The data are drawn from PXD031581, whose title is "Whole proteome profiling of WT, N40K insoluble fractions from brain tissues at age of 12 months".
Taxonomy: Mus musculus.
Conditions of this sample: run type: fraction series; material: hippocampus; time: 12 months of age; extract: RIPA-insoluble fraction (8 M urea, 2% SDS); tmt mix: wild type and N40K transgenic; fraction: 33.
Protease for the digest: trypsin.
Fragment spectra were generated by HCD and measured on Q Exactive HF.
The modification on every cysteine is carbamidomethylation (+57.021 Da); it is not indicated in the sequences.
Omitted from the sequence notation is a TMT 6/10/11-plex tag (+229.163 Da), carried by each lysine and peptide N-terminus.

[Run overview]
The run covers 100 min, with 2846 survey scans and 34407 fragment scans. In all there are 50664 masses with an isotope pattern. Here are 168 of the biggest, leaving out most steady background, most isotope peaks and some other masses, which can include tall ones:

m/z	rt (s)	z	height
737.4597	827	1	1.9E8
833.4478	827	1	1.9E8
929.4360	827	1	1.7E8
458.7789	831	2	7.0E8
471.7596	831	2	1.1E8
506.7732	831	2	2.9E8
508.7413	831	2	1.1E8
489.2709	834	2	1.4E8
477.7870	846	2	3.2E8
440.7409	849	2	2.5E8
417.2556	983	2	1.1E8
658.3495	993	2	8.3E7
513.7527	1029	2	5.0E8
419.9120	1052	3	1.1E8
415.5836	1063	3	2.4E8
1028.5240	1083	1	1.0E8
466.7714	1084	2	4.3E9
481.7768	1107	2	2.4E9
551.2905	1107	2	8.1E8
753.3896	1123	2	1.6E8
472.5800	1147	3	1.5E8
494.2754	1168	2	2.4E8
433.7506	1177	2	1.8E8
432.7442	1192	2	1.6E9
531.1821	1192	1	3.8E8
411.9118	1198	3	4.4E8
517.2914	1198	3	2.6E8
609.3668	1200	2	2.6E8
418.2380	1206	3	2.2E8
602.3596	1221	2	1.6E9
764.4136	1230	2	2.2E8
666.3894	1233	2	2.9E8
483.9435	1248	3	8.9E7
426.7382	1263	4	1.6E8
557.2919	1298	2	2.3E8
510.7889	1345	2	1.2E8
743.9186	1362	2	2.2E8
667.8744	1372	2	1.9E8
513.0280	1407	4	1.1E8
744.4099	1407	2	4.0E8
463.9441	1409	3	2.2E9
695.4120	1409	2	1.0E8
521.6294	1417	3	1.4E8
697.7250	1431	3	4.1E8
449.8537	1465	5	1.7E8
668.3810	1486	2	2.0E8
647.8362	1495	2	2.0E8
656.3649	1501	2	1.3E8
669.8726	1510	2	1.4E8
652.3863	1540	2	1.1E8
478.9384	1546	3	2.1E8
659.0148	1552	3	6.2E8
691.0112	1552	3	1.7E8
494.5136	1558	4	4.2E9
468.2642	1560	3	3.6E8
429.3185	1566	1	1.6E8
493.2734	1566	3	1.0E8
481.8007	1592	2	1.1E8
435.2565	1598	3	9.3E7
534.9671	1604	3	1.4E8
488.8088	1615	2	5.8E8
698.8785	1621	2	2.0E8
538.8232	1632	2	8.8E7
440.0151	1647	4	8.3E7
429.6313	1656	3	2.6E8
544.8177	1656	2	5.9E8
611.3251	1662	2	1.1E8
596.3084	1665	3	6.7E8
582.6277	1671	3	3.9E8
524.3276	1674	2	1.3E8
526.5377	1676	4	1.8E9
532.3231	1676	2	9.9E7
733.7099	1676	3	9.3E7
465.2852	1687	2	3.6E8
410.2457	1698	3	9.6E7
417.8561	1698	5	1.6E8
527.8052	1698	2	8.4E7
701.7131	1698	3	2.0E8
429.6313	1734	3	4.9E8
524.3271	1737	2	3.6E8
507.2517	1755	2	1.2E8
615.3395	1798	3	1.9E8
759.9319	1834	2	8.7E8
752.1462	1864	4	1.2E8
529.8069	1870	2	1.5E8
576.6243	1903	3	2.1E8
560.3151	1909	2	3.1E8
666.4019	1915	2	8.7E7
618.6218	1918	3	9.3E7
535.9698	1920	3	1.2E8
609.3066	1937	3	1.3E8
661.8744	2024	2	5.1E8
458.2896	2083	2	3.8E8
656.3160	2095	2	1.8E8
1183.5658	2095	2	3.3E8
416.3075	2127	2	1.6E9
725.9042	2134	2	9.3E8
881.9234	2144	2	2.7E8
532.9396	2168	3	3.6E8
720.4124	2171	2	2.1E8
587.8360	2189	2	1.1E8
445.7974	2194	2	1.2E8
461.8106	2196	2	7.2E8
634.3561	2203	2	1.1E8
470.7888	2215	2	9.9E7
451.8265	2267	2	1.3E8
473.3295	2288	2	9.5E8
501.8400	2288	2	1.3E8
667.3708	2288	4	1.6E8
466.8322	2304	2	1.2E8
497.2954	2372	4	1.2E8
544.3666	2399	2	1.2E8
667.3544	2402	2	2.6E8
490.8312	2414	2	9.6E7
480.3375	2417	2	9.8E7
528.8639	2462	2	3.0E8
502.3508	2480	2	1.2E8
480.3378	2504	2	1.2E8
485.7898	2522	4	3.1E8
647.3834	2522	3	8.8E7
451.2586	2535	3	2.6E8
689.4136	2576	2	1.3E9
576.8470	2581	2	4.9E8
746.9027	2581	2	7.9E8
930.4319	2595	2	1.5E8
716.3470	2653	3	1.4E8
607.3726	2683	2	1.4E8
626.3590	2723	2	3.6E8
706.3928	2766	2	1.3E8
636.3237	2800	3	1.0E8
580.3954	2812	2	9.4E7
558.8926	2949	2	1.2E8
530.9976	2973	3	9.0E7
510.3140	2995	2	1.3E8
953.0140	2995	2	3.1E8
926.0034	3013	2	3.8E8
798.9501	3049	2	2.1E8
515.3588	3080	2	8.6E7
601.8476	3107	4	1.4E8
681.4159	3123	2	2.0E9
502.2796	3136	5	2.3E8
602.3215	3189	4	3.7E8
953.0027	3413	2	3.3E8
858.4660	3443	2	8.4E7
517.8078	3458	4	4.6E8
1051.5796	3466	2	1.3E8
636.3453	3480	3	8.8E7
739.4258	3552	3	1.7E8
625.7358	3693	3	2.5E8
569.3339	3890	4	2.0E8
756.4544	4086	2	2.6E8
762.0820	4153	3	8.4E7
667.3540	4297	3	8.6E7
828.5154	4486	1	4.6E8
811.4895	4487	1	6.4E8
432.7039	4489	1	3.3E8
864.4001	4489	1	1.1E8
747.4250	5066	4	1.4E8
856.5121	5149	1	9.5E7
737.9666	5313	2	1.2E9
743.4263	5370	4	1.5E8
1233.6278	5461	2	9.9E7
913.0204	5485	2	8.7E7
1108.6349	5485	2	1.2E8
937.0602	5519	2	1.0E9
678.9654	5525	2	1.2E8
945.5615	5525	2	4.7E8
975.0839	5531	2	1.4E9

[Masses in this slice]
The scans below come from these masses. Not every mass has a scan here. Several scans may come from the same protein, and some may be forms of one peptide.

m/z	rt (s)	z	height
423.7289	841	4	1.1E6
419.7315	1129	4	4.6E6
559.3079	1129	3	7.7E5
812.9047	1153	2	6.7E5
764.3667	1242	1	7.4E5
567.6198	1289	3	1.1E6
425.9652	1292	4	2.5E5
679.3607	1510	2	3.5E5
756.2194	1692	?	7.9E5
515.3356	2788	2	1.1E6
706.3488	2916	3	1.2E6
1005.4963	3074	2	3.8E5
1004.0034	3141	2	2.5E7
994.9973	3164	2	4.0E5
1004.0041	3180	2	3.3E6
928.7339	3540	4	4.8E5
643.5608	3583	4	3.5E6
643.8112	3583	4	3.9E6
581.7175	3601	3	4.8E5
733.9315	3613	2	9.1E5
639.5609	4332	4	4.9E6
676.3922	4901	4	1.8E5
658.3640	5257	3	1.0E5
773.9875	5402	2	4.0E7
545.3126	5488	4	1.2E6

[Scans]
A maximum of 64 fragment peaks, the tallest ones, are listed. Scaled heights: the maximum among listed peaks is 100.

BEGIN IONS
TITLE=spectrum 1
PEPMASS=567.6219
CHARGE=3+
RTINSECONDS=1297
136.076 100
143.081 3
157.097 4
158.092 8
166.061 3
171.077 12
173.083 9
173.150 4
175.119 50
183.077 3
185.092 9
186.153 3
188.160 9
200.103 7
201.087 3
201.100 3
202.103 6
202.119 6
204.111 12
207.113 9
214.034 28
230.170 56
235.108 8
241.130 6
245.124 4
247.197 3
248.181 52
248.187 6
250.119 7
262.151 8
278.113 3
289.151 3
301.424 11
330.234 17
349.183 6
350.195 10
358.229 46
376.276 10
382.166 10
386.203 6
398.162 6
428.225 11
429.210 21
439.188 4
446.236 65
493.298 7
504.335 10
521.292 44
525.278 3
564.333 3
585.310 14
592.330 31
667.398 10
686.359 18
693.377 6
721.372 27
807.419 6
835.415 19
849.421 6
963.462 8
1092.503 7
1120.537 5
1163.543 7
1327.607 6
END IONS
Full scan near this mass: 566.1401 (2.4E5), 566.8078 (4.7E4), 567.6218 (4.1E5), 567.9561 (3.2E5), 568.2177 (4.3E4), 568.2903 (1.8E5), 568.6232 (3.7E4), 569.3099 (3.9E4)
Explained peaks:
175.12: y1+ +R
262.15: y2+ +S
349.18: y3+ +S
446.24: y4+ +P
358.23: b1+ +Q
521.29: b2+ +Y
592.33: b3+ +A
721.37: b4+ +E
835.42: b5+ +N
158.09: y1-NH3+
245.12: y2-NH3+
428.23: y4-H2O+
429.21: y4-NH3+
585.31: y5-NH3+
686.36: y6-NH3+
849.42: y7-NH3+
963.46: y8-NH3+
1092.50: y9-NH3+
1163.54: y10-NH3+
330.23: a1+
493.30: a2+
564.33: a3+
693.38: a4+
807.42: a5+
157.10: int PS-CO
183.08: int AE-H2O
185.09: int PS
201.09: int AE
207.11: int YA-CO
235.11: int YA
250.12: int NY-CO
278.11: int NY
136.08: imm Y
230.17: whole tag
Proposed peptide: QYAENYTRPSSR
Match probability: 0.99
Other possibilities: none found
From: Leucine-rich repeat flightless-interacting protein 2 (Lrrfip2, A0A668KLE1)

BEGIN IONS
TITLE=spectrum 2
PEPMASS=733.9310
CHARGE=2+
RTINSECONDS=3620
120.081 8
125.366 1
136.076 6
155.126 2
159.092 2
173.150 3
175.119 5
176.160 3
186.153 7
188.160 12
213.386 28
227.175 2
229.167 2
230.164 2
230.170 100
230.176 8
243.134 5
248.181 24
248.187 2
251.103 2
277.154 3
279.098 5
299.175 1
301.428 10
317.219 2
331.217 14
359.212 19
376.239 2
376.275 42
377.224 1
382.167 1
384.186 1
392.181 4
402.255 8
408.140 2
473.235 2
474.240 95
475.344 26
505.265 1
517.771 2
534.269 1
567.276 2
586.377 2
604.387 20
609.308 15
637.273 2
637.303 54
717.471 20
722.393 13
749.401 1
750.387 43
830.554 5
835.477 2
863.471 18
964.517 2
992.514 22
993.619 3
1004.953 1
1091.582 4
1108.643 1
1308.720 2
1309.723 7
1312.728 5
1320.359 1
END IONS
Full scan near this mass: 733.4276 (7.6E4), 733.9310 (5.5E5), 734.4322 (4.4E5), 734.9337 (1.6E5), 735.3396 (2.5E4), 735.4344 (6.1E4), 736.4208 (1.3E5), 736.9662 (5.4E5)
Explained peaks:
376.28: y1+ +K
475.34: y2+ +V
604.39: y3+ +E
717.47: y4+ +I
830.55: y5+ +I
993.62: y6+ +Y
1108.64: y7+ +D
359.21: b1+ +E
474.24: b2+ +D
637.30: b3+ +Y
750.39: b4+ +I
863.47: b5+ +I
992.51: b6+ +E
1091.58: b7+ +V
586.38: y3-H2O+
331.22: a1+
609.31: a3+
722.39: a4+
835.48: a5+
964.52: a6+
227.18: int II
243.13: int IE
251.10: int DY-CO
277.15: int YI
279.10: int DY
392.18: int DYI
505.27: int DYII
136.08: imm Y
230.17: whole tag
Proposed peptide: EDYIIEVK
Match probability: 0.99
Other possibilities: none found
From: Contactin-3 (Cntn3, Q07409)

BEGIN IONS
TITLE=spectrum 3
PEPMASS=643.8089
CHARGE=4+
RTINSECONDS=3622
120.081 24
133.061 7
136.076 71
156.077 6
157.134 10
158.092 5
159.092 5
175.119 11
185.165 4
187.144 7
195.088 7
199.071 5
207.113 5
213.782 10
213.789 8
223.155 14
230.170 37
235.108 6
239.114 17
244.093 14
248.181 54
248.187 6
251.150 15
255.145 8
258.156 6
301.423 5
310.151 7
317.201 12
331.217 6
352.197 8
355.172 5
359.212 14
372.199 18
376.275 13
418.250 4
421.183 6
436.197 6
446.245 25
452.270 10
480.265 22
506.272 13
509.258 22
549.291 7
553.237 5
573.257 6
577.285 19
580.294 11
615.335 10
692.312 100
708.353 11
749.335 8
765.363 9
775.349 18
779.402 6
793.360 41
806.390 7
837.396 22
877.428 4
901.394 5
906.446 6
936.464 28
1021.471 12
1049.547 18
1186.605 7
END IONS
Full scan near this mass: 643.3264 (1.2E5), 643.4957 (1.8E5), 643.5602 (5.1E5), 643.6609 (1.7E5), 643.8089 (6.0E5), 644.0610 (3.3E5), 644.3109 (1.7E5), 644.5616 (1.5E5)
Explained peaks:
175.12: y1+ +R
436.20: y3+ +NM(ox)
573.26: y4+ +H
901.39: y7+ +EQA
359.21: b1+ +E
446.25: b2+ +S
577.29: b3+ +M
692.31: b4+ +D
793.36: b5+ +T
906.45: b6+ +I
1021.47: b7+ +D
158.09: y1-NH3+
258.16: y2-CH4SO+
372.20: y3-CH4SO+
509.26: y4-CH4SO+
580.29: y5-CH4SO+
708.35: y6-CH4SO+
837.40: y7-CH4SO+
936.46: y8-CH4SO+
1049.55: y9-CH4SO+
1186.61: y10-CH4SO+
775.35: b5-H2O+
331.22: a1+
418.25: a2+
549.29: a3+
765.36: a5+
310.15: int ATH
352.20: int THL
230.17: whole tag
Proposed peptide: ESMDTIDQATHLVEQAHNM(ox)R at M+1
Match probability: 0.95
Other possibilities: none found
From: Laminin subunit alpha-4 (Lama4, P97927)

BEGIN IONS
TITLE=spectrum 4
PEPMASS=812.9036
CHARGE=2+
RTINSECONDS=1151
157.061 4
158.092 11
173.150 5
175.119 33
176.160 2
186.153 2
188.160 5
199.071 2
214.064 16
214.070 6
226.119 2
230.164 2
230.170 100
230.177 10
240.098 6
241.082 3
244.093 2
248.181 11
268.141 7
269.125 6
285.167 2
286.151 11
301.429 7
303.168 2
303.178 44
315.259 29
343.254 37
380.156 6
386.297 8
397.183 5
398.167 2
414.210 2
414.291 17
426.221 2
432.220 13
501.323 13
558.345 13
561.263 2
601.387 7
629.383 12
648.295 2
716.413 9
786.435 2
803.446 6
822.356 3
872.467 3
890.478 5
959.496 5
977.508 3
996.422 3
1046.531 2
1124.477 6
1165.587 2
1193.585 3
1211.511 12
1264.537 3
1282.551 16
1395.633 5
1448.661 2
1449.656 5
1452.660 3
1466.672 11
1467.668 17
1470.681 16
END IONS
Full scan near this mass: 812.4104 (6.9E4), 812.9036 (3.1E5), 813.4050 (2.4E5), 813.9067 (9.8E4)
Explained peaks:
175.12: y1+ +R
303.18: y2+ +Q
432.22: y3+ +E
561.26: y4+ +E
648.30: y5+ +S
822.36: y7+ +SS
996.42: y9+ +SS
1124.48: y11+ +GA
1211.51: y12+ +S
1282.55: y13+ +A
343.25: b1+ +L
414.29: b2+ +A
501.32: b3+ +S
558.35: b4+ +G
629.38: b5+ +A
716.41: b6+ +S
803.45: b7+ +S
890.48: b8+ +S
977.51: b9+ +S
1193.59: b11+ +SE
158.09: y1-NH3+
285.17: y2-H2O+
286.15: y2-NH3+
414.21: y3-H2O+
1264.54: y13-H2O+
872.47: b8-H2O+
959.50: b9-H2O+
1046.53: b10-H2O+
315.26: a1+
386.30: a2+
601.39: a5+
1165.59: a11+
230.17: whole tag
Proposed peptide: LASGASSSSSEEQR
Match probability: 0.99
Other possibilities: none found
From: Tau-tubulin kinase 1 (Ttbk1, Q6PCN3)

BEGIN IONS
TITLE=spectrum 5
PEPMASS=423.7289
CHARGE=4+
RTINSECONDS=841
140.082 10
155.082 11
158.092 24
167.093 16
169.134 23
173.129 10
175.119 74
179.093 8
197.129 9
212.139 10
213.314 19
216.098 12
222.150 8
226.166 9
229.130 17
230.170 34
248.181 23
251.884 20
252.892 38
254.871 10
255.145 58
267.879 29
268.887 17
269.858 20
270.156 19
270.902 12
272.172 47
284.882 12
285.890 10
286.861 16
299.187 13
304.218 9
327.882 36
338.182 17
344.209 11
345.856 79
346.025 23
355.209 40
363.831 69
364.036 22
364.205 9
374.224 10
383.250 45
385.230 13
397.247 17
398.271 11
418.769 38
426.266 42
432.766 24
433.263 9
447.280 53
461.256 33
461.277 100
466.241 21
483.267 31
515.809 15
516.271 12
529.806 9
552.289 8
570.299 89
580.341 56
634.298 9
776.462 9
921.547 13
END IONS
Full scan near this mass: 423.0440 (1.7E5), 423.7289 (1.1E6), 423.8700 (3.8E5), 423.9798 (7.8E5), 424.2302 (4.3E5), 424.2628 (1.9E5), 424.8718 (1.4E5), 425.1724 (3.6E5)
Explained peaks:
175.12: y1+ +R
272.17: y2+ +P
634.30: y5+ +SQM(ox)
222.15: b2++ +GR
299.19: b4++ +PG
397.25: b6++ +PV
432.77: b7++ +A
921.55: b8+ +G
461.28: b8++
529.81: b9++ +H
158.09: y1-NH3+
255.15: y2-NH3+
355.21: y3-CH4SO+
483.27: y4-CH4SO+
570.30: y5-CH4SO+
426.27: b2-NH3+
580.34: b4-NH3+
776.46: b6-NH3+
230.17: whole tag
Proposed peptide: GRPGPVAGHSQM(ox)PR
Match probability: 0.99
Other possibilities: none found
From: Protein transport protein Sec31A (Sec31a, Q3UPL0)

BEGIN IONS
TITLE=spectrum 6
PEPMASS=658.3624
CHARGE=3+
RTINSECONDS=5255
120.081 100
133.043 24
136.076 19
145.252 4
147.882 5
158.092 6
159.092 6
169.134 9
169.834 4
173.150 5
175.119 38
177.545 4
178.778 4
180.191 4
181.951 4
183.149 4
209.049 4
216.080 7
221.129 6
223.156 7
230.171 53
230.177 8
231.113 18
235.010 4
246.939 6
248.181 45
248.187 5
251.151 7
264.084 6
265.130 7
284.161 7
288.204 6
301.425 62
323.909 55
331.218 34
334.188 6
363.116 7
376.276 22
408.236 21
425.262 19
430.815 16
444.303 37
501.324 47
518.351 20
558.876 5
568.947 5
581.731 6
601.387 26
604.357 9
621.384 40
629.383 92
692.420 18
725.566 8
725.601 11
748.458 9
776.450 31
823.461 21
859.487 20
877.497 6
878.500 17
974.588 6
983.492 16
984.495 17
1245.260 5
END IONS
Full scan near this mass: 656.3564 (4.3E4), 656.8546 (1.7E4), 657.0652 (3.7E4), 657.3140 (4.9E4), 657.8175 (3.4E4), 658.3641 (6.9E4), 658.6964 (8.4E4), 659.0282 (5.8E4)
Explained peaks:
175.12: y1+ +R
288.20: y2+ +L
425.26: y3+ +H
621.38: y5+ +PV
692.42: y6+ +A
823.46: y7+ +M
983.49: y8+ +C
331.22: b1+ +T
444.30: b2+ +I
501.32: b3+ +G
629.38: b4+ +Q
776.45: b5+ +F
877.50: b6+ +T
158.09: y1-NH3+
408.24: y3-NH3+
604.36: y5-NH3+
859.49: b6-H2O+
601.39: a4+
748.46: a5+
223.16: int HL-CO
251.15: int HL
334.19: int PVH
363.12: int CMA
120.08: imm F
133.04: imm C(cam)
230.17: whole tag
984.50: y8+ 13C
Proposed peptide: TIGQFTLCMAPVHLR
Match probability: 0.99
Other possibilities: none found
From: Slit homolog 3 protein (Slit3, Q9WVB4)

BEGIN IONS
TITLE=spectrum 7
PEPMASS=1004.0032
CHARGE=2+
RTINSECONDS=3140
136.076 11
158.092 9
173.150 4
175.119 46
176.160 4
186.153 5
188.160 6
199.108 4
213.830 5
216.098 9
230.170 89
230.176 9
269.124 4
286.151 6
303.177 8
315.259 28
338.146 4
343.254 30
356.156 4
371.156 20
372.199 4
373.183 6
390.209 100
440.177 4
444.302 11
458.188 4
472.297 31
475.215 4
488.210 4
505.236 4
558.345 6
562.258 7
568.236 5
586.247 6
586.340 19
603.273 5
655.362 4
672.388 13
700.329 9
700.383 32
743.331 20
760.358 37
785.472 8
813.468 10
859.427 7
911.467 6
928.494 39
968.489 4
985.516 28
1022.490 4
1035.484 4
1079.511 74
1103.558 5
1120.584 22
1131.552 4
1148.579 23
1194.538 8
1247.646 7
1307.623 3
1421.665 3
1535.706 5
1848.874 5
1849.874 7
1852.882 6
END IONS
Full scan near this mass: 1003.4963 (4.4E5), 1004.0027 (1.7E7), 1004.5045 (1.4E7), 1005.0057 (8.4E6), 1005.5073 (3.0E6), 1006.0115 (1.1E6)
Explained peaks:
175.12: y1+ +R
303.18: y2+ +Q
390.21: y3+ +S
505.24: y4+ +D
562.26: y5+ +G
760.36: y7+ +PT
859.43: y8+ +V
1022.49: y9+ +Y
1079.51: y10+ +G
1194.54: y11+ +D
1307.62: y12+ +L
1421.67: y13+ +N
1535.71: y14+ +N
343.25: b1+ +L
472.30: b2+ +E
586.34: b3+ +N
700.38: b4+ +N
813.47: b5+ +L
928.49: b6+ +D
985.52: b7+ +G
1148.58: b8+ +Y
1247.65: b9+ +V
158.09: y1-NH3+
286.15: y2-NH3+
372.20: y3-H2O+
373.18: y3-NH3+
488.21: y4-NH3+
743.33: y7-NH3+
911.47: b6-NH3+
968.49: b7-NH3+
1131.55: b8-NH3+
315.26: a1+
444.30: a2+
558.35: a3+
672.39: a4+
785.47: a5+
1120.58: a8+
199.11: int PT
216.10: int SQ
371.16: int PTGD
458.19: int PTGDS
586.25: int PTGDSQ
136.08: imm Y
230.17: whole tag
Proposed peptide: LENNLDGYVPTGDSQR
Match probability: 0.99
Other possibilities: none found
From: Activity-regulated cytoskeleton-associated protein (Arc, Q9WV31)

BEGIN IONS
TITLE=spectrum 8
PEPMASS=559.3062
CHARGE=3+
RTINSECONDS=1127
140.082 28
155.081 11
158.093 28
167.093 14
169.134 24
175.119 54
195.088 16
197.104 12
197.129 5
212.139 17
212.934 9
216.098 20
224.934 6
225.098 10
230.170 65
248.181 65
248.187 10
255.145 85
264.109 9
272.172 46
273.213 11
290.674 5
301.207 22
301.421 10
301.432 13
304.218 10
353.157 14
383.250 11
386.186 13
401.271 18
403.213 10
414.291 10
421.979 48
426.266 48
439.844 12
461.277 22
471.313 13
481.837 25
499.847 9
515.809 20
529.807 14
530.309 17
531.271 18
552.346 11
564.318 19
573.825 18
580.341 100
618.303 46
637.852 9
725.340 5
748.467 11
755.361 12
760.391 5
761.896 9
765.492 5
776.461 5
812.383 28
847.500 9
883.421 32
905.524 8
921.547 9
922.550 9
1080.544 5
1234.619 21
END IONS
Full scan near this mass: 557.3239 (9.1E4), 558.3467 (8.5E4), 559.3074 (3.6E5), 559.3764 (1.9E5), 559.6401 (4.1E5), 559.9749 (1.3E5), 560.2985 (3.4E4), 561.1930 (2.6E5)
Against scan 5, this peptide measures about 15.99 Da lighter. Recurring here: scan 5's b8+, b8++, b9++, y1+ and y2+. Shifted by that mass: scan 5's y5+ to 618.30.
Explained peaks:
175.12: y1+ +R
272.17: y2+ +P
403.21: y3+ +M
531.27: y4+ +Q
618.30: y5+ +S
755.36: y6+ +H
812.38: y7+ +G
883.42: y8+ +A
921.55: b8+
461.28: b8++
529.81: b9++ +H
158.09: y1-NH3+
255.15: y2-NH3+
386.19: y3-NH3+
426.27: b2-NH3+
580.34: b4-NH3+
290.67: b4-NH3++
776.46: b6-NH3+
847.50: b7-NH3+
564.32: b10-H2O++
155.08: int PG
167.09: int GH-CO
169.13: int PV-CO
195.09: int GH
197.10: int HS-CO
197.13: int PV
216.10: int SQ
225.10: int HS
353.16: int HSQ
230.17: whole tag
530.31: b9++ 13C
922.55: b8+ 13C
Proposed peptide: GRPGPVAGHSQMPR
Match probability: 0.99
Other possibilities: none found
From: Protein transport protein Sec31A (Sec31a, Q3UPL0)

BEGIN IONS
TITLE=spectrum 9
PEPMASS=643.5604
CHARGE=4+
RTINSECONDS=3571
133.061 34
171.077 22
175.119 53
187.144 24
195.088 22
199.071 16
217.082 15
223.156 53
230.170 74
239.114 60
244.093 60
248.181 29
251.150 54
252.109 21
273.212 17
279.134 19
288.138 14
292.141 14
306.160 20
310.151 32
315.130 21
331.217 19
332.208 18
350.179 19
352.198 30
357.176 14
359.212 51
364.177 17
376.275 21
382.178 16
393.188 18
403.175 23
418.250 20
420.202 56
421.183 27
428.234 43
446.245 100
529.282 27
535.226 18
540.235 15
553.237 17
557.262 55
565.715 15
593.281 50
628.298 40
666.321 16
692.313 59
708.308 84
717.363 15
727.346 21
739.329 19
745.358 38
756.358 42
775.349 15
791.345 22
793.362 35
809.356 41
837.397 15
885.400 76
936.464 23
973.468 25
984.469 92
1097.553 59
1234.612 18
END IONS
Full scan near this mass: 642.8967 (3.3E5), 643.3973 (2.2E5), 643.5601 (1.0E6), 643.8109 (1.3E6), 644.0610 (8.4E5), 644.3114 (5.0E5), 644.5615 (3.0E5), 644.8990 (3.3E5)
Explained peaks:
175.12: y1+ +R
306.16: y2+ +M
420.20: y3+ +N
557.26: y4+ +H
279.13: y4++
628.30: y5+ +A
756.36: y6+ +Q
885.40: y7+ +E
984.47: y8+ +V
1097.55: y9+ +L
1234.61: y10+ +H
359.21: b1+ +E
446.25: b2+ +S
593.28: b3+ +M(ox)
708.31: b4+ +D
809.36: b5+ +T
403.18: y3-NH3+
540.24: y4-NH3+
739.33: y6-NH3+
428.23: b2-H2O+
529.28: b3-CH4SO+
745.36: b5-CH4SO+
791.35: b5-H2O+
973.47: b7-CH4SO+
331.22: a1+
418.25: a2+
199.07: int DT-H2O
217.08: int DT
223.16: int HL-CO
239.11: int TH
244.09: int DQ
251.15: int HL
252.11: int HN
292.14: int ATH-H2O
310.15: int ATH
315.13: int DQA
352.20: int THL
357.18: int IDQ
230.17: whole tag
Proposed peptide: ESM(ox)DTIDQATHLVEQAHNMR
Match probability: 0.99
Other possibilities: none found
From: Laminin subunit alpha-4 (Lama4, P97927)

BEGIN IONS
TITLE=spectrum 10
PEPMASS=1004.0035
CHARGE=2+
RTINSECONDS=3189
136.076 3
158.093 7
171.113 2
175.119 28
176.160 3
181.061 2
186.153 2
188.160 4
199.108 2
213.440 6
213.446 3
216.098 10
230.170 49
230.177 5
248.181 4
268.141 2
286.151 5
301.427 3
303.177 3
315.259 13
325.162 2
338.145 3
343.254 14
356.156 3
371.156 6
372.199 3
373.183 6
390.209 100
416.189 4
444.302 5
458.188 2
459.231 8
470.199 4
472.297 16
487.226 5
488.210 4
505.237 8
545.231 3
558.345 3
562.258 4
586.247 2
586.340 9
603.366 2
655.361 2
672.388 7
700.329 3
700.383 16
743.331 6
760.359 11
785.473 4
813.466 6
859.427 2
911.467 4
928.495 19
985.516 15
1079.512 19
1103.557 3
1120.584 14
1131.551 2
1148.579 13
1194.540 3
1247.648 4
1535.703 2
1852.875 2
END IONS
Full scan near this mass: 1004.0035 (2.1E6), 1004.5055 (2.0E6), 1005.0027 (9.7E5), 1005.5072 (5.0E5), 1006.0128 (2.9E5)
Same precursor as scan 7. The peaks in common include that scan's y3+, y4+, y5+, y7+, y8+, y10+, y11+ and y14+.
Explained peaks:
175.12: y1+ +R
303.18: y2+ +Q
390.21: y3+ +S
505.24: y4+ +D
562.26: y5+ +G
760.36: y7+ +PT
859.43: y8+ +V
1079.51: y10+ +GY
1194.54: y11+ +D
1535.70: y14+ +NNL
343.25: b1+ +L
472.30: b2+ +E
586.34: b3+ +N
700.38: b4+ +N
813.47: b5+ +L
928.50: b6+ +D
985.52: b7+ +G
1148.58: b8+ +Y
1247.65: b9+ +V
158.09: y1-NH3+
286.15: y2-NH3+
372.20: y3-H2O+
373.18: y3-NH3+
487.23: y4-H2O+
488.21: y4-NH3+
545.23: y5-NH3+
743.33: y7-NH3+
911.47: b6-NH3+
1131.55: b8-NH3+
315.26: a1+
444.30: a2+
558.35: a3+
672.39: a4+
785.47: a5+
1120.58: a8+
171.11: int PT-CO
199.11: int PT
216.10: int SQ
371.16: int PTGD
458.19: int PTGDS
586.25: int PTGDSQ
136.08: imm Y
230.17: whole tag
Proposed peptide: LENNLDGYVPTGDSQR
Match probability: 0.99
Other possibilities: none found
From: Activity-regulated cytoskeleton-associated protein (Arc, Q9WV31)

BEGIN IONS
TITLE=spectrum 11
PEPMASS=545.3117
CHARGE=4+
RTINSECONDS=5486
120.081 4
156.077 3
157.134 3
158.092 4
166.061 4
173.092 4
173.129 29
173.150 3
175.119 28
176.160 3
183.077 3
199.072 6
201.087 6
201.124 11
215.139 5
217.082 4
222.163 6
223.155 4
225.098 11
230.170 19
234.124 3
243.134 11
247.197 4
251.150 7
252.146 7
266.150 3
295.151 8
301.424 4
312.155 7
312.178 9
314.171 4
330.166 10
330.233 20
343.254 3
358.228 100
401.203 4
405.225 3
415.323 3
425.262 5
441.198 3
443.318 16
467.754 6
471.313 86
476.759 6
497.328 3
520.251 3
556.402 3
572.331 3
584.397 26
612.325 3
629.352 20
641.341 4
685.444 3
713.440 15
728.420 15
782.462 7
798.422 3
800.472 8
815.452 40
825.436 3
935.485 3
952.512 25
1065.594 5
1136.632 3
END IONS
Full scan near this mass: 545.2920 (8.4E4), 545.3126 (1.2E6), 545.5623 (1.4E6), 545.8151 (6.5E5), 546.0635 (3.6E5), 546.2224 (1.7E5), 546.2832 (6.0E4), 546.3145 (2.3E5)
Explained peaks:
175.12: y1+ +R
312.18: y2+ +H
425.26: y3+ +L
572.33: y4+ +F
629.35: y5+ +G
728.42: y6+ +V
815.45: y7+ +S
952.51: y8+ +H
476.76: y8++
1065.59: y9+ +I
1136.63: y10+ +A
358.23: b1+ +Q
471.31: b2+ +I
584.40: b3+ +L
713.44: b4+ +E
800.47: b5+ +S
158.09: y1-NH3+
295.15: y2-NH3+
612.33: y5-NH3+
798.42: y7-NH3+
935.49: y8-NH3+
467.75: y8-H2O++
782.46: b5-H2O+
330.23: a1+
443.32: a2+
556.40: a3+
685.44: a4+
173.09: int EA-CO
173.13: int SI-CO
183.08: int EA-H2O
199.07: int ES-H2O
201.09: int EA
201.12: int SI
215.14: int LE-CO
217.08: int ES
223.16: int IH-CO
225.10: int HS
243.13: int LE
251.15: int IH
312.16: int LES-H2O
314.17: int IEA
330.17: int LES
401.20: int SIEA
120.08: imm F
230.17: whole tag
Proposed peptide: QILESIEAIHSVGFLHR
Match probability: 0.99
Other possibilities: none found
From: Tau-tubulin kinase 1 (Ttbk1, Q6PCN3)

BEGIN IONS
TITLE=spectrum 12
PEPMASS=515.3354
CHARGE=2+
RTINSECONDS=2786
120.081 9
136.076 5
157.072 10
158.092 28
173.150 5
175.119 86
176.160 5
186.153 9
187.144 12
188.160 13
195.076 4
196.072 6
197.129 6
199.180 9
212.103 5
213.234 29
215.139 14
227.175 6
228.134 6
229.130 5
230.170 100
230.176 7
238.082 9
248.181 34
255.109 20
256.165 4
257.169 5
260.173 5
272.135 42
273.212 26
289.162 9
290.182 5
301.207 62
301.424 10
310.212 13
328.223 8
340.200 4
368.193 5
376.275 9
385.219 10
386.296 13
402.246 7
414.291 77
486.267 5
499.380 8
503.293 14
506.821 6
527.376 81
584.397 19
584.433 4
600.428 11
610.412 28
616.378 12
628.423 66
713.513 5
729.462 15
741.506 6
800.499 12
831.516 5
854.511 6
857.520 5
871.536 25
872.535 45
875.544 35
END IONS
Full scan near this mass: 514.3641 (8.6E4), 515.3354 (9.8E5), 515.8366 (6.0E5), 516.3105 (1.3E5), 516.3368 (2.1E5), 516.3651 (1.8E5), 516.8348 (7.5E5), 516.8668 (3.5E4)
Explained peaks:
175.12: y1+ +R
289.16: y2+ +N
402.25: y3+ +L
503.29: y4+ +T
616.38: y5+ +L
729.46: y6+ +L
301.21: b1+ +A
414.29: b2+ +L
527.38: b3+ +L
628.42: b4+ +T
741.51: b5+ +L
158.09: y1-NH3+
272.14: y2-NH3+
385.22: y3-NH3+
486.27: y4-NH3+
610.41: b4-H2O+
273.21: a1+
386.30: a2+
499.38: a3+
600.43: a4+
713.51: a5+
506.82: precursor-NH3++
187.14: int LT-CO
197.13: int LT-H2O
199.18: int LL-CO
215.14: int LT
227.18: int LL
228.13: int LN
310.21: int LLT-H2O
328.22: int LLT
230.17: whole tag
Proposed peptide: ALLTLNR
Match probability: 0.99
Other possibilities: none found
From: Inward rectifier potassium channel 16 (Kcnj16, Q9Z307)

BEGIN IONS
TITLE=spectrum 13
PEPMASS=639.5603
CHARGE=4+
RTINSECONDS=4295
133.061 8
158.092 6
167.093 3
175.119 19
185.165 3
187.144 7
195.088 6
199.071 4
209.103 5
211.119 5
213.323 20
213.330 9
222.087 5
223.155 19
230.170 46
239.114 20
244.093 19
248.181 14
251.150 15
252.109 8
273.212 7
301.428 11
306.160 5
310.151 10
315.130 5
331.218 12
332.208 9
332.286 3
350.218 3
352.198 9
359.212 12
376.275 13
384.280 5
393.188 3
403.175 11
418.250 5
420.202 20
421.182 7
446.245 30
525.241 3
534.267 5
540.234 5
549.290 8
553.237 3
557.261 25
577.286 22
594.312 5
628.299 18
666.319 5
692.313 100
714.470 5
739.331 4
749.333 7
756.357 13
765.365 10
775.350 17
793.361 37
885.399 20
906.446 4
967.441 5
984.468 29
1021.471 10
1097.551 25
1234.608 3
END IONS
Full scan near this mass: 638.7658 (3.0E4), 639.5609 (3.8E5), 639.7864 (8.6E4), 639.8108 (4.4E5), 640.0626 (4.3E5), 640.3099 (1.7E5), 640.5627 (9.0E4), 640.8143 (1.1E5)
Compared with scan 9, this peptide measures about 16.00 Da lighter. Recurring here: scan 9's y3+, y4+, y5+, y6+, y7+, y8+, y9+ and y10+. Moved by the same mass: that scan's b3+ to 577.29, b4+ to 692.31, b5+ to 793.36.
Explained peaks:
175.12: y1+ +R
306.16: y2+ +M
420.20: y3+ +N
557.26: y4+ +H
628.30: y5+ +A
756.36: y6+ +Q
885.40: y7+ +E
984.47: y8+ +V
1097.55: y9+ +L
1234.61: y10+ +H
359.21: b1+ +E
446.25: b2+ +S
577.29: b3+ +M
692.31: b4+ +D
793.36: b5+ +T
906.45: b6+ +I
1021.47: b7+ +D
158.09: y1-NH3+
403.18: y3-NH3+
540.23: y4-NH3+
739.33: y6-NH3+
967.44: y8-NH3+
775.35: b5-H2O+
331.22: a1+
418.25: a2+
765.37: a5+
209.10: int AH
211.12: int TH-CO
223.16: int HL-CO
239.11: int TH
244.09: int DQ
251.15: int HL
252.11: int HN
310.15: int ATH
315.13: int DQA
350.22: int HLV
352.20: int THL
230.17: whole tag
Proposed peptide: ESMDTIDQATHLVEQAHNMR
Match probability: 0.99
Other possibilities: none found
From: Laminin subunit alpha-4 (Lama4, P97927)

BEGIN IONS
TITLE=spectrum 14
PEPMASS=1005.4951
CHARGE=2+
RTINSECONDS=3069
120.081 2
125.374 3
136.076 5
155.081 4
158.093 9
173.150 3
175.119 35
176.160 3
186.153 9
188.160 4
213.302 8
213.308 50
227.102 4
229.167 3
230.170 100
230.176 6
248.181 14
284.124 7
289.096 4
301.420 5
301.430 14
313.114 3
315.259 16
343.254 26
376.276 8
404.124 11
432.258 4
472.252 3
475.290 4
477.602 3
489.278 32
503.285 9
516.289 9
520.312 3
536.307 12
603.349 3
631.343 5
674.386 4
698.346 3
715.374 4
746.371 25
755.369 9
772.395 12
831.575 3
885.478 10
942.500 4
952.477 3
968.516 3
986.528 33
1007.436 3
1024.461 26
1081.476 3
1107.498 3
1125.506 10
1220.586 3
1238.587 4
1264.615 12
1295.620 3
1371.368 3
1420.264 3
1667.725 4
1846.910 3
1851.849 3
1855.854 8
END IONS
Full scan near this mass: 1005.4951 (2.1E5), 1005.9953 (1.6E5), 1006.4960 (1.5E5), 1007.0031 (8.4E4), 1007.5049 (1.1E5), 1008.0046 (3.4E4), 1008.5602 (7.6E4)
Explained peaks:
175.12: y1+ +R
432.26: y4+ +GSL
489.28: y5+ +G
715.37: y7+ +PE
772.40: y8+ +G
885.48: y9+ +I
986.53: y10+ +T
1264.62: y12+ +YD
1667.73: y15+ +CQD
343.25: b1+ +L
503.29: b2+ +C
631.34: b3+ +Q
746.37: b4+ +D
1024.46: b6+ +YD
1125.51: b7+ +T
1238.59: b8+ +I
1295.62: b9+ +G
158.09: y1-NH3+
472.25: y5-NH3+
698.35: y7-NH3+
755.37: y8-NH3+
968.52: y10-H2O+
1007.44: b6-NH3+
1107.50: b7-H2O+
1220.59: b8-H2O+
315.26: a1+
475.29: a2+
603.35: a3+
155.08: int GP
227.10: int PE
284.12: int GPE
289.10: int CQ
404.12: int CQD
136.08: imm Y
230.17: whole tag
Proposed peptide: LCQDYDTIGPEGGSLR
Match probability: 0.99
Other possibilities: none found
From: Ankyrin-1 (Ank1, Q02357)

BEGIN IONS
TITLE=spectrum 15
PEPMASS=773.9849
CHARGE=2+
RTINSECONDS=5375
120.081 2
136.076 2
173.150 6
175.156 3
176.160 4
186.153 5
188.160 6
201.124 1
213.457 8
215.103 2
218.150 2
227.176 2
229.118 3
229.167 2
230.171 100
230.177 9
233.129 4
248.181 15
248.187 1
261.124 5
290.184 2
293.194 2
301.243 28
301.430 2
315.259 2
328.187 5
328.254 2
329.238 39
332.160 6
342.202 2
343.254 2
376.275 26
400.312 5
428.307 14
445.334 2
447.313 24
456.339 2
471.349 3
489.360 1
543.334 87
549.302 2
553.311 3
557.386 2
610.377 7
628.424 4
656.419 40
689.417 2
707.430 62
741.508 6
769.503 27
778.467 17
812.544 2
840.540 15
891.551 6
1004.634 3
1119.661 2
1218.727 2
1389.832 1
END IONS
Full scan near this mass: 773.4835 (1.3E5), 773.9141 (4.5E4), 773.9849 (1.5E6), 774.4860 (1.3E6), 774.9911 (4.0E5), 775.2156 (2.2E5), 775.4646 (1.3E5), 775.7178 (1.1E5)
Explained peaks:
376.28: y1+ +K
447.31: y2+ +A
610.38: y3+ +Y
707.43: y4+ +P
778.47: y5+ +A
891.55: y6+ +L
1004.63: y7+ +L
1119.66: y8+ +D
1218.73: y9+ +V
329.24: b1+ +V
428.31: b2+ +V
543.33: b3+ +D
656.42: b4+ +L
769.50: b5+ +L
840.54: b6+ +A
689.42: y4-H2O+
301.24: a1+
400.31: a2+
628.42: a4+
741.51: a5+
812.54: a6+
201.12: int DL-CO
215.10: int VD
227.18: int LL
229.12: int DL
233.13: int PY-CO
261.12: int PY
328.19: int VDL
332.16: int APY
342.20: int DLL
136.08: imm Y
230.17: whole tag
Proposed peptide: VVDLLAPYAK
Match probability: 0.99
Other possibilities: none found
From: ATP synthase F(1) complex catalytic subunit beta, mitochondrial (Atp5f1b, P56480)

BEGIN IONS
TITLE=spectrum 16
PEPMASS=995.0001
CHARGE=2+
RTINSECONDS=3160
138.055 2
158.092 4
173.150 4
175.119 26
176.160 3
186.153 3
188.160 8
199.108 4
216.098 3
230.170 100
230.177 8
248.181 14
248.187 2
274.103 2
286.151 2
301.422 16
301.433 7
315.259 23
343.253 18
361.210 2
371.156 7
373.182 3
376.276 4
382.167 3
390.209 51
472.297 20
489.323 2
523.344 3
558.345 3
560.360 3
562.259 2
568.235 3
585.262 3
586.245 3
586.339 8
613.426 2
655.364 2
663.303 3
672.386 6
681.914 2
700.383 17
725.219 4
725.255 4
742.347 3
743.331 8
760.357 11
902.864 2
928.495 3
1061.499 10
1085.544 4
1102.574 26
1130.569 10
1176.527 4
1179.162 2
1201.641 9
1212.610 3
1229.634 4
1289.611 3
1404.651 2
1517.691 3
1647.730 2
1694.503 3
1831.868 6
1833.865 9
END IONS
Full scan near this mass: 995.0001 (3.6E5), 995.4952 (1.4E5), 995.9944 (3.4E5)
Explained peaks: none made
Proposed peptide: not identified

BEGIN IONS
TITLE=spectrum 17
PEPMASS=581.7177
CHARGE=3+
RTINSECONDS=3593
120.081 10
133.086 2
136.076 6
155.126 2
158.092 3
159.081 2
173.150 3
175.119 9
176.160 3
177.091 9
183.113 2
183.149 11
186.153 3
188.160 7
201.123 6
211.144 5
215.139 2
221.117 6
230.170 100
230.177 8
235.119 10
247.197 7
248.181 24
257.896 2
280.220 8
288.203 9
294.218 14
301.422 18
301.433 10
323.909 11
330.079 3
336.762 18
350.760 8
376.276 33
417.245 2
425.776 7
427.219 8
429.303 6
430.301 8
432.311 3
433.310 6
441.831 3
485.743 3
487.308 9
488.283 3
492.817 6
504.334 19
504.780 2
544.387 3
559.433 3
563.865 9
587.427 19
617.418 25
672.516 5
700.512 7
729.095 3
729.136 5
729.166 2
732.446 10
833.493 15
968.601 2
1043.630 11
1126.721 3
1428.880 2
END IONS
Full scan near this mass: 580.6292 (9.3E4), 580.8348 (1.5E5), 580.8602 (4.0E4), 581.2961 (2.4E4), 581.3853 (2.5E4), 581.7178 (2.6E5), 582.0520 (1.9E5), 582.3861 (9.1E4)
Explained peaks:
376.28: y1+ +K
504.33: y2+ +Q
617.42: y3+ +L
732.45: y4+ +D
833.49: y5+ +T
1043.63: y7+ +PL
587.43: b1+ +K
294.22: b1++
700.51: b2+ +L
350.76: b2++
1126.72: b6+
563.87: b6++
487.31: y2-NH3+
559.43: a1+
672.52: a2+
427.22: int PLTD
230.17: whole tag
Proposed peptide: KLPLTDLQK
Match probability: 0.99
Other possibilities: none found
From: Amphoterin-induced protein 1 (Amigo1, Q80ZD8)

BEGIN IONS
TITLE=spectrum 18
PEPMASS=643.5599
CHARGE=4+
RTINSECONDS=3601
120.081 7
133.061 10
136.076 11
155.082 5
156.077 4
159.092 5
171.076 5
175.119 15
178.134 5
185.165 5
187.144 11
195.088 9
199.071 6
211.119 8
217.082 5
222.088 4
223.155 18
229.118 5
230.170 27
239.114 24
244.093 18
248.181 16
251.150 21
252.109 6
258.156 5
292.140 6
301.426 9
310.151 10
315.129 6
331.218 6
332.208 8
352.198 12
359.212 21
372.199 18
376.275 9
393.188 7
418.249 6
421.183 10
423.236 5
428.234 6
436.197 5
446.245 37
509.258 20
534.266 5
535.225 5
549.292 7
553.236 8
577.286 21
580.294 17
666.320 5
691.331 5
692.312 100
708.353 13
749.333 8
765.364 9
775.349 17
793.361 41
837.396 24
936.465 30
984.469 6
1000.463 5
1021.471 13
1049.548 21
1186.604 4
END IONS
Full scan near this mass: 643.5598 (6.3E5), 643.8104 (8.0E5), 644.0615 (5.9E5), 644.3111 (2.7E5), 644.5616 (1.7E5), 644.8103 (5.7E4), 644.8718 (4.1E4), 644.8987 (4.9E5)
The same precursor as scan 9 and at about the same time. A modification may sit on another residue here, which would move the fragments between the two sites. Recurring here: scan 9's b1+, b2+ and y1+.
Explained peaks:
175.12: y1+ +R
436.20: y3+ +NM(ox)
1000.46: y8+
359.21: b1+ +E
446.25: b2+ +S
577.29: b3+ +M
692.31: b4+ +D
793.36: b5+ +T
1021.47: b7+ +ID
258.16: y2-CH4SO+
372.20: y3-CH4SO+
509.26: y4-CH4SO+
580.29: y5-CH4SO+
708.35: y6-CH4SO+
837.40: y7-CH4SO+
936.47: y8-CH4SO+
1049.55: y9-CH4SO+
1186.60: y10-CH4SO+
428.23: b2-H2O+
775.35: b5-H2O+
331.22: a1+
418.25: a2+
549.29: a3+
765.36: a5+
292.14: int ATH-H2O
310.15: int ATH
315.13: int DQA
352.20: int THL
423.24: int ATHL
230.17: whole tag
Proposed peptide: ESMDTIDQATHLVEQAHNM(ox)R
Match probability: 0.90
Other possibilities: none found
From: Laminin subunit alpha-4 (Lama4, P97927)

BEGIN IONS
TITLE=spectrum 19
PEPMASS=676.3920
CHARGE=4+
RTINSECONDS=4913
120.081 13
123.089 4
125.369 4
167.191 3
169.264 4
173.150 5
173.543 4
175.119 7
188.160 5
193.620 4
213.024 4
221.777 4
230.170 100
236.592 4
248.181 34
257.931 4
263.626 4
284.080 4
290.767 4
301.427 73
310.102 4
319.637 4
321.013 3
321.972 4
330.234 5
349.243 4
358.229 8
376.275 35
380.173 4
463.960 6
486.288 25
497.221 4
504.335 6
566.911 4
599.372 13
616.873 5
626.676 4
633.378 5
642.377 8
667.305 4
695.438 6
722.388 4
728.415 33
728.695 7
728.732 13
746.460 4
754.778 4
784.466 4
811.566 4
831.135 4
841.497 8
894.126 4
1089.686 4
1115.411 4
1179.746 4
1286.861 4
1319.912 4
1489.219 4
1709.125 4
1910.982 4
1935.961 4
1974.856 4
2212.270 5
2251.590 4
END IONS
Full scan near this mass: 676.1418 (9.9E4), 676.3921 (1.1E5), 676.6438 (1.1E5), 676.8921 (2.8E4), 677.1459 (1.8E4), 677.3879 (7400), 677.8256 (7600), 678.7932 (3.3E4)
Explained peaks:
376.28: y1+ +K
504.34: y2+ +Q
633.38: y3+ +E
746.46: y4+ +L
358.23: b1+ +Q
486.29: b2+ +Q
599.37: b3+ +L
728.42: b4+ +E
841.50: b5+ +L
330.23: a1+
230.17: whole tag
Proposed peptide: QQLELLEDDKRELEQK at M+1
Match probability: 0.99
Other possibilities: none found
From: Shootin-1 (Shtn1, Q8K2Q9)

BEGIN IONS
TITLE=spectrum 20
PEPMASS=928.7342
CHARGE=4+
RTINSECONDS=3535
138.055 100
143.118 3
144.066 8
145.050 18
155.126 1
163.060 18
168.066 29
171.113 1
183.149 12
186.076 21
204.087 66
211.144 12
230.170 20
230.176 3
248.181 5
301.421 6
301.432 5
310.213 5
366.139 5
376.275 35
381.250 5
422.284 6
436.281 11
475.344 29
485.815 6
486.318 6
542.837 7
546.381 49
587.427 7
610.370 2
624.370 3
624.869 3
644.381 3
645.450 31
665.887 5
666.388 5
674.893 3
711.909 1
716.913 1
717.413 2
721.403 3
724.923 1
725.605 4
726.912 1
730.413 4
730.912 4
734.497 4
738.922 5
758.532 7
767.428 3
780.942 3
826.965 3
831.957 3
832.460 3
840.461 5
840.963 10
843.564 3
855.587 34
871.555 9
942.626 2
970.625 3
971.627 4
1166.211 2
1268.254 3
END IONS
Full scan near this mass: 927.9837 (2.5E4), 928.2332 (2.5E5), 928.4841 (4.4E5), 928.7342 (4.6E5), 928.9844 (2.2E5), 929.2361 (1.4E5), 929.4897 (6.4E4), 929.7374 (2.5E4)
Explained peaks:
624.37: b7++
674.89: b8++ +T
738.92: b9++ +Q
767.43: b10++ +G
665.89: b8-H2O++
730.41: b9-NH3++
624.87: b7++ 13C
666.39: b8-H2O++ 13C
730.91: b9-NH3++ 13C
Proposed peptide: KQNAYIATQGPLPETMGDFWRMVWEQR at M+1
Match probability: 0.50
Other possibilities: none found
From: Receptor-type tyrosine-protein phosphatase F (Ptprf, A2A8L5), if the peptide is right

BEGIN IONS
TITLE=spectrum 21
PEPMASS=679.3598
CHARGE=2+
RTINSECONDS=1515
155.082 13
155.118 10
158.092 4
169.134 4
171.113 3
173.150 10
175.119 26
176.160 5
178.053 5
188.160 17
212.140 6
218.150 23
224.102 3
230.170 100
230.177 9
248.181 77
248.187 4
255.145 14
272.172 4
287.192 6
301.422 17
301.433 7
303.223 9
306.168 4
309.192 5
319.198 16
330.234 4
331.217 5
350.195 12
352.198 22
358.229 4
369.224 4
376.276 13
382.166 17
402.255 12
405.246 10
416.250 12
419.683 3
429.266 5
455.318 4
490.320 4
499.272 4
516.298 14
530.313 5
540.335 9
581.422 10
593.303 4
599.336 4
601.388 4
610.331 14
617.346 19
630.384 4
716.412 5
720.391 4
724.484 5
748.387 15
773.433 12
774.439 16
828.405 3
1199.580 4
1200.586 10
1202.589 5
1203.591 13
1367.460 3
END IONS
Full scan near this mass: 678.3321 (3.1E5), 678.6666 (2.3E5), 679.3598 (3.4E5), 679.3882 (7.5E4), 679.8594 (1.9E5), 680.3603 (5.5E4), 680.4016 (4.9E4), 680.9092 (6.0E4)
Explained peaks:
175.12: y1+ +R
272.17: y2+ +P
369.22: y3+ +P
610.33: y6+ +PSG
828.41: y8+ +SM
331.22: b1+ +T
402.26: b2+ +A
530.31: b3+ +Q
617.35: b4+ +S
748.39: b5+ +M
158.09: y1-NH3+
255.15: y2-NH3+
352.20: y3-NH3+
593.30: y6-NH3+
599.34: b4-H2O+
303.22: a1+
720.39: a5+
230.17: whole tag
Proposed peptide: TAQSMPSGPPR
Match probability: 0.99
Other possibilities: none found
From: a variant or close relative of Receptor-type tyrosine-protein phosphatase F (Ptprf, A2A8L5)

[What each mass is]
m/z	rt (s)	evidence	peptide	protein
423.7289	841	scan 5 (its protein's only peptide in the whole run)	GRPGPVAGHSQM(ox)PR	Sec31a (rests on one peptide)
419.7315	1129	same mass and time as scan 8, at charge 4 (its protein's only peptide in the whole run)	GRPGPVAGHSQMPR	Sec31a (rests on one peptide)
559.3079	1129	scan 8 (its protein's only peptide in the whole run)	GRPGPVAGHSQMPR	Sec31a (rests on one peptide)
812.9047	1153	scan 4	LASGASSSSSEEQR	Ttbk1
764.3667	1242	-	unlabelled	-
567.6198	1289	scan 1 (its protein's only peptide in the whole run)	QYAENYTRPSSR	Lrrfip2 (rests on one peptide)
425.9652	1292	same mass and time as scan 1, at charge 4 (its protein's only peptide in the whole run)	QYAENYTRPSSR	Lrrfip2 (rests on one peptide)
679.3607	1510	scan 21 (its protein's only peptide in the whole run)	TAQSMPSGPPR	a variant or close relative of Ptprf (rests on one peptide)
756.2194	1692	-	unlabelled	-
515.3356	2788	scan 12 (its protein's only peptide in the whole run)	ALLTLNR	Kcnj16 (rests on one peptide)
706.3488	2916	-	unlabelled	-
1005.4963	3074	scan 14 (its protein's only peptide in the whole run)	LCQDYDTIGPEGGSLR	Ank1 (rests on one peptide)
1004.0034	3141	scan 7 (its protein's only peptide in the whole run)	LENNLDGYVPTGDSQR	Arc (rests on one peptide)
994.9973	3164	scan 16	unlabelled	-
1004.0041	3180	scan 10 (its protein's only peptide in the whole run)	LENNLDGYVPTGDSQR	Arc (rests on one peptide)
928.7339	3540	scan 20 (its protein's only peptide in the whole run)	KQNAYIATQGPLPETMGDFWRMVWEQR at M+1 (uncertain)	Ptprf, if the peptide is right (rests on one peptide)
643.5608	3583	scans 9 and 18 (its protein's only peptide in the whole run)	ESM(ox)DTIDQATHLVEQAHNMR	Lama4 (rests on one peptide)
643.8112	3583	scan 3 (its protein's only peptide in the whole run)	ESMDTIDQATHLVEQAHNM(ox)R at M+1	Lama4 (rests on one peptide)
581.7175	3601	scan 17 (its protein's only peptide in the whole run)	KLPLTDLQK	Amigo1 (rests on one peptide)
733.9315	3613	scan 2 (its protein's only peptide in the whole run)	EDYIIEVK	Cntn3 (rests on one peptide)
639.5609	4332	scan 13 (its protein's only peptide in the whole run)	ESMDTIDQATHLVEQAHNMR	Lama4 (rests on one peptide)
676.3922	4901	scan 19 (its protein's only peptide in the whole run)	QQLELLEDDKRELEQK at M+1	Shtn1 (rests on one peptide)
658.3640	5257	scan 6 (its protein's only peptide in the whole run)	TIGQFTLCMAPVHLR	Slit3 (rests on one peptide)
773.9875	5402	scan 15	VVDLLAPYAK	Atp5f1b
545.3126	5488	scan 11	QILESIEAIHSVGFLHR	Ttbk1

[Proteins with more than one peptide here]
- Scans 4 and 11: 2 peptides of Tau-tubulin kinase 1 (Ttbk1, Q6PCN3). These scans cover residues 137-153 and 1098-1111 of its 1308 residues.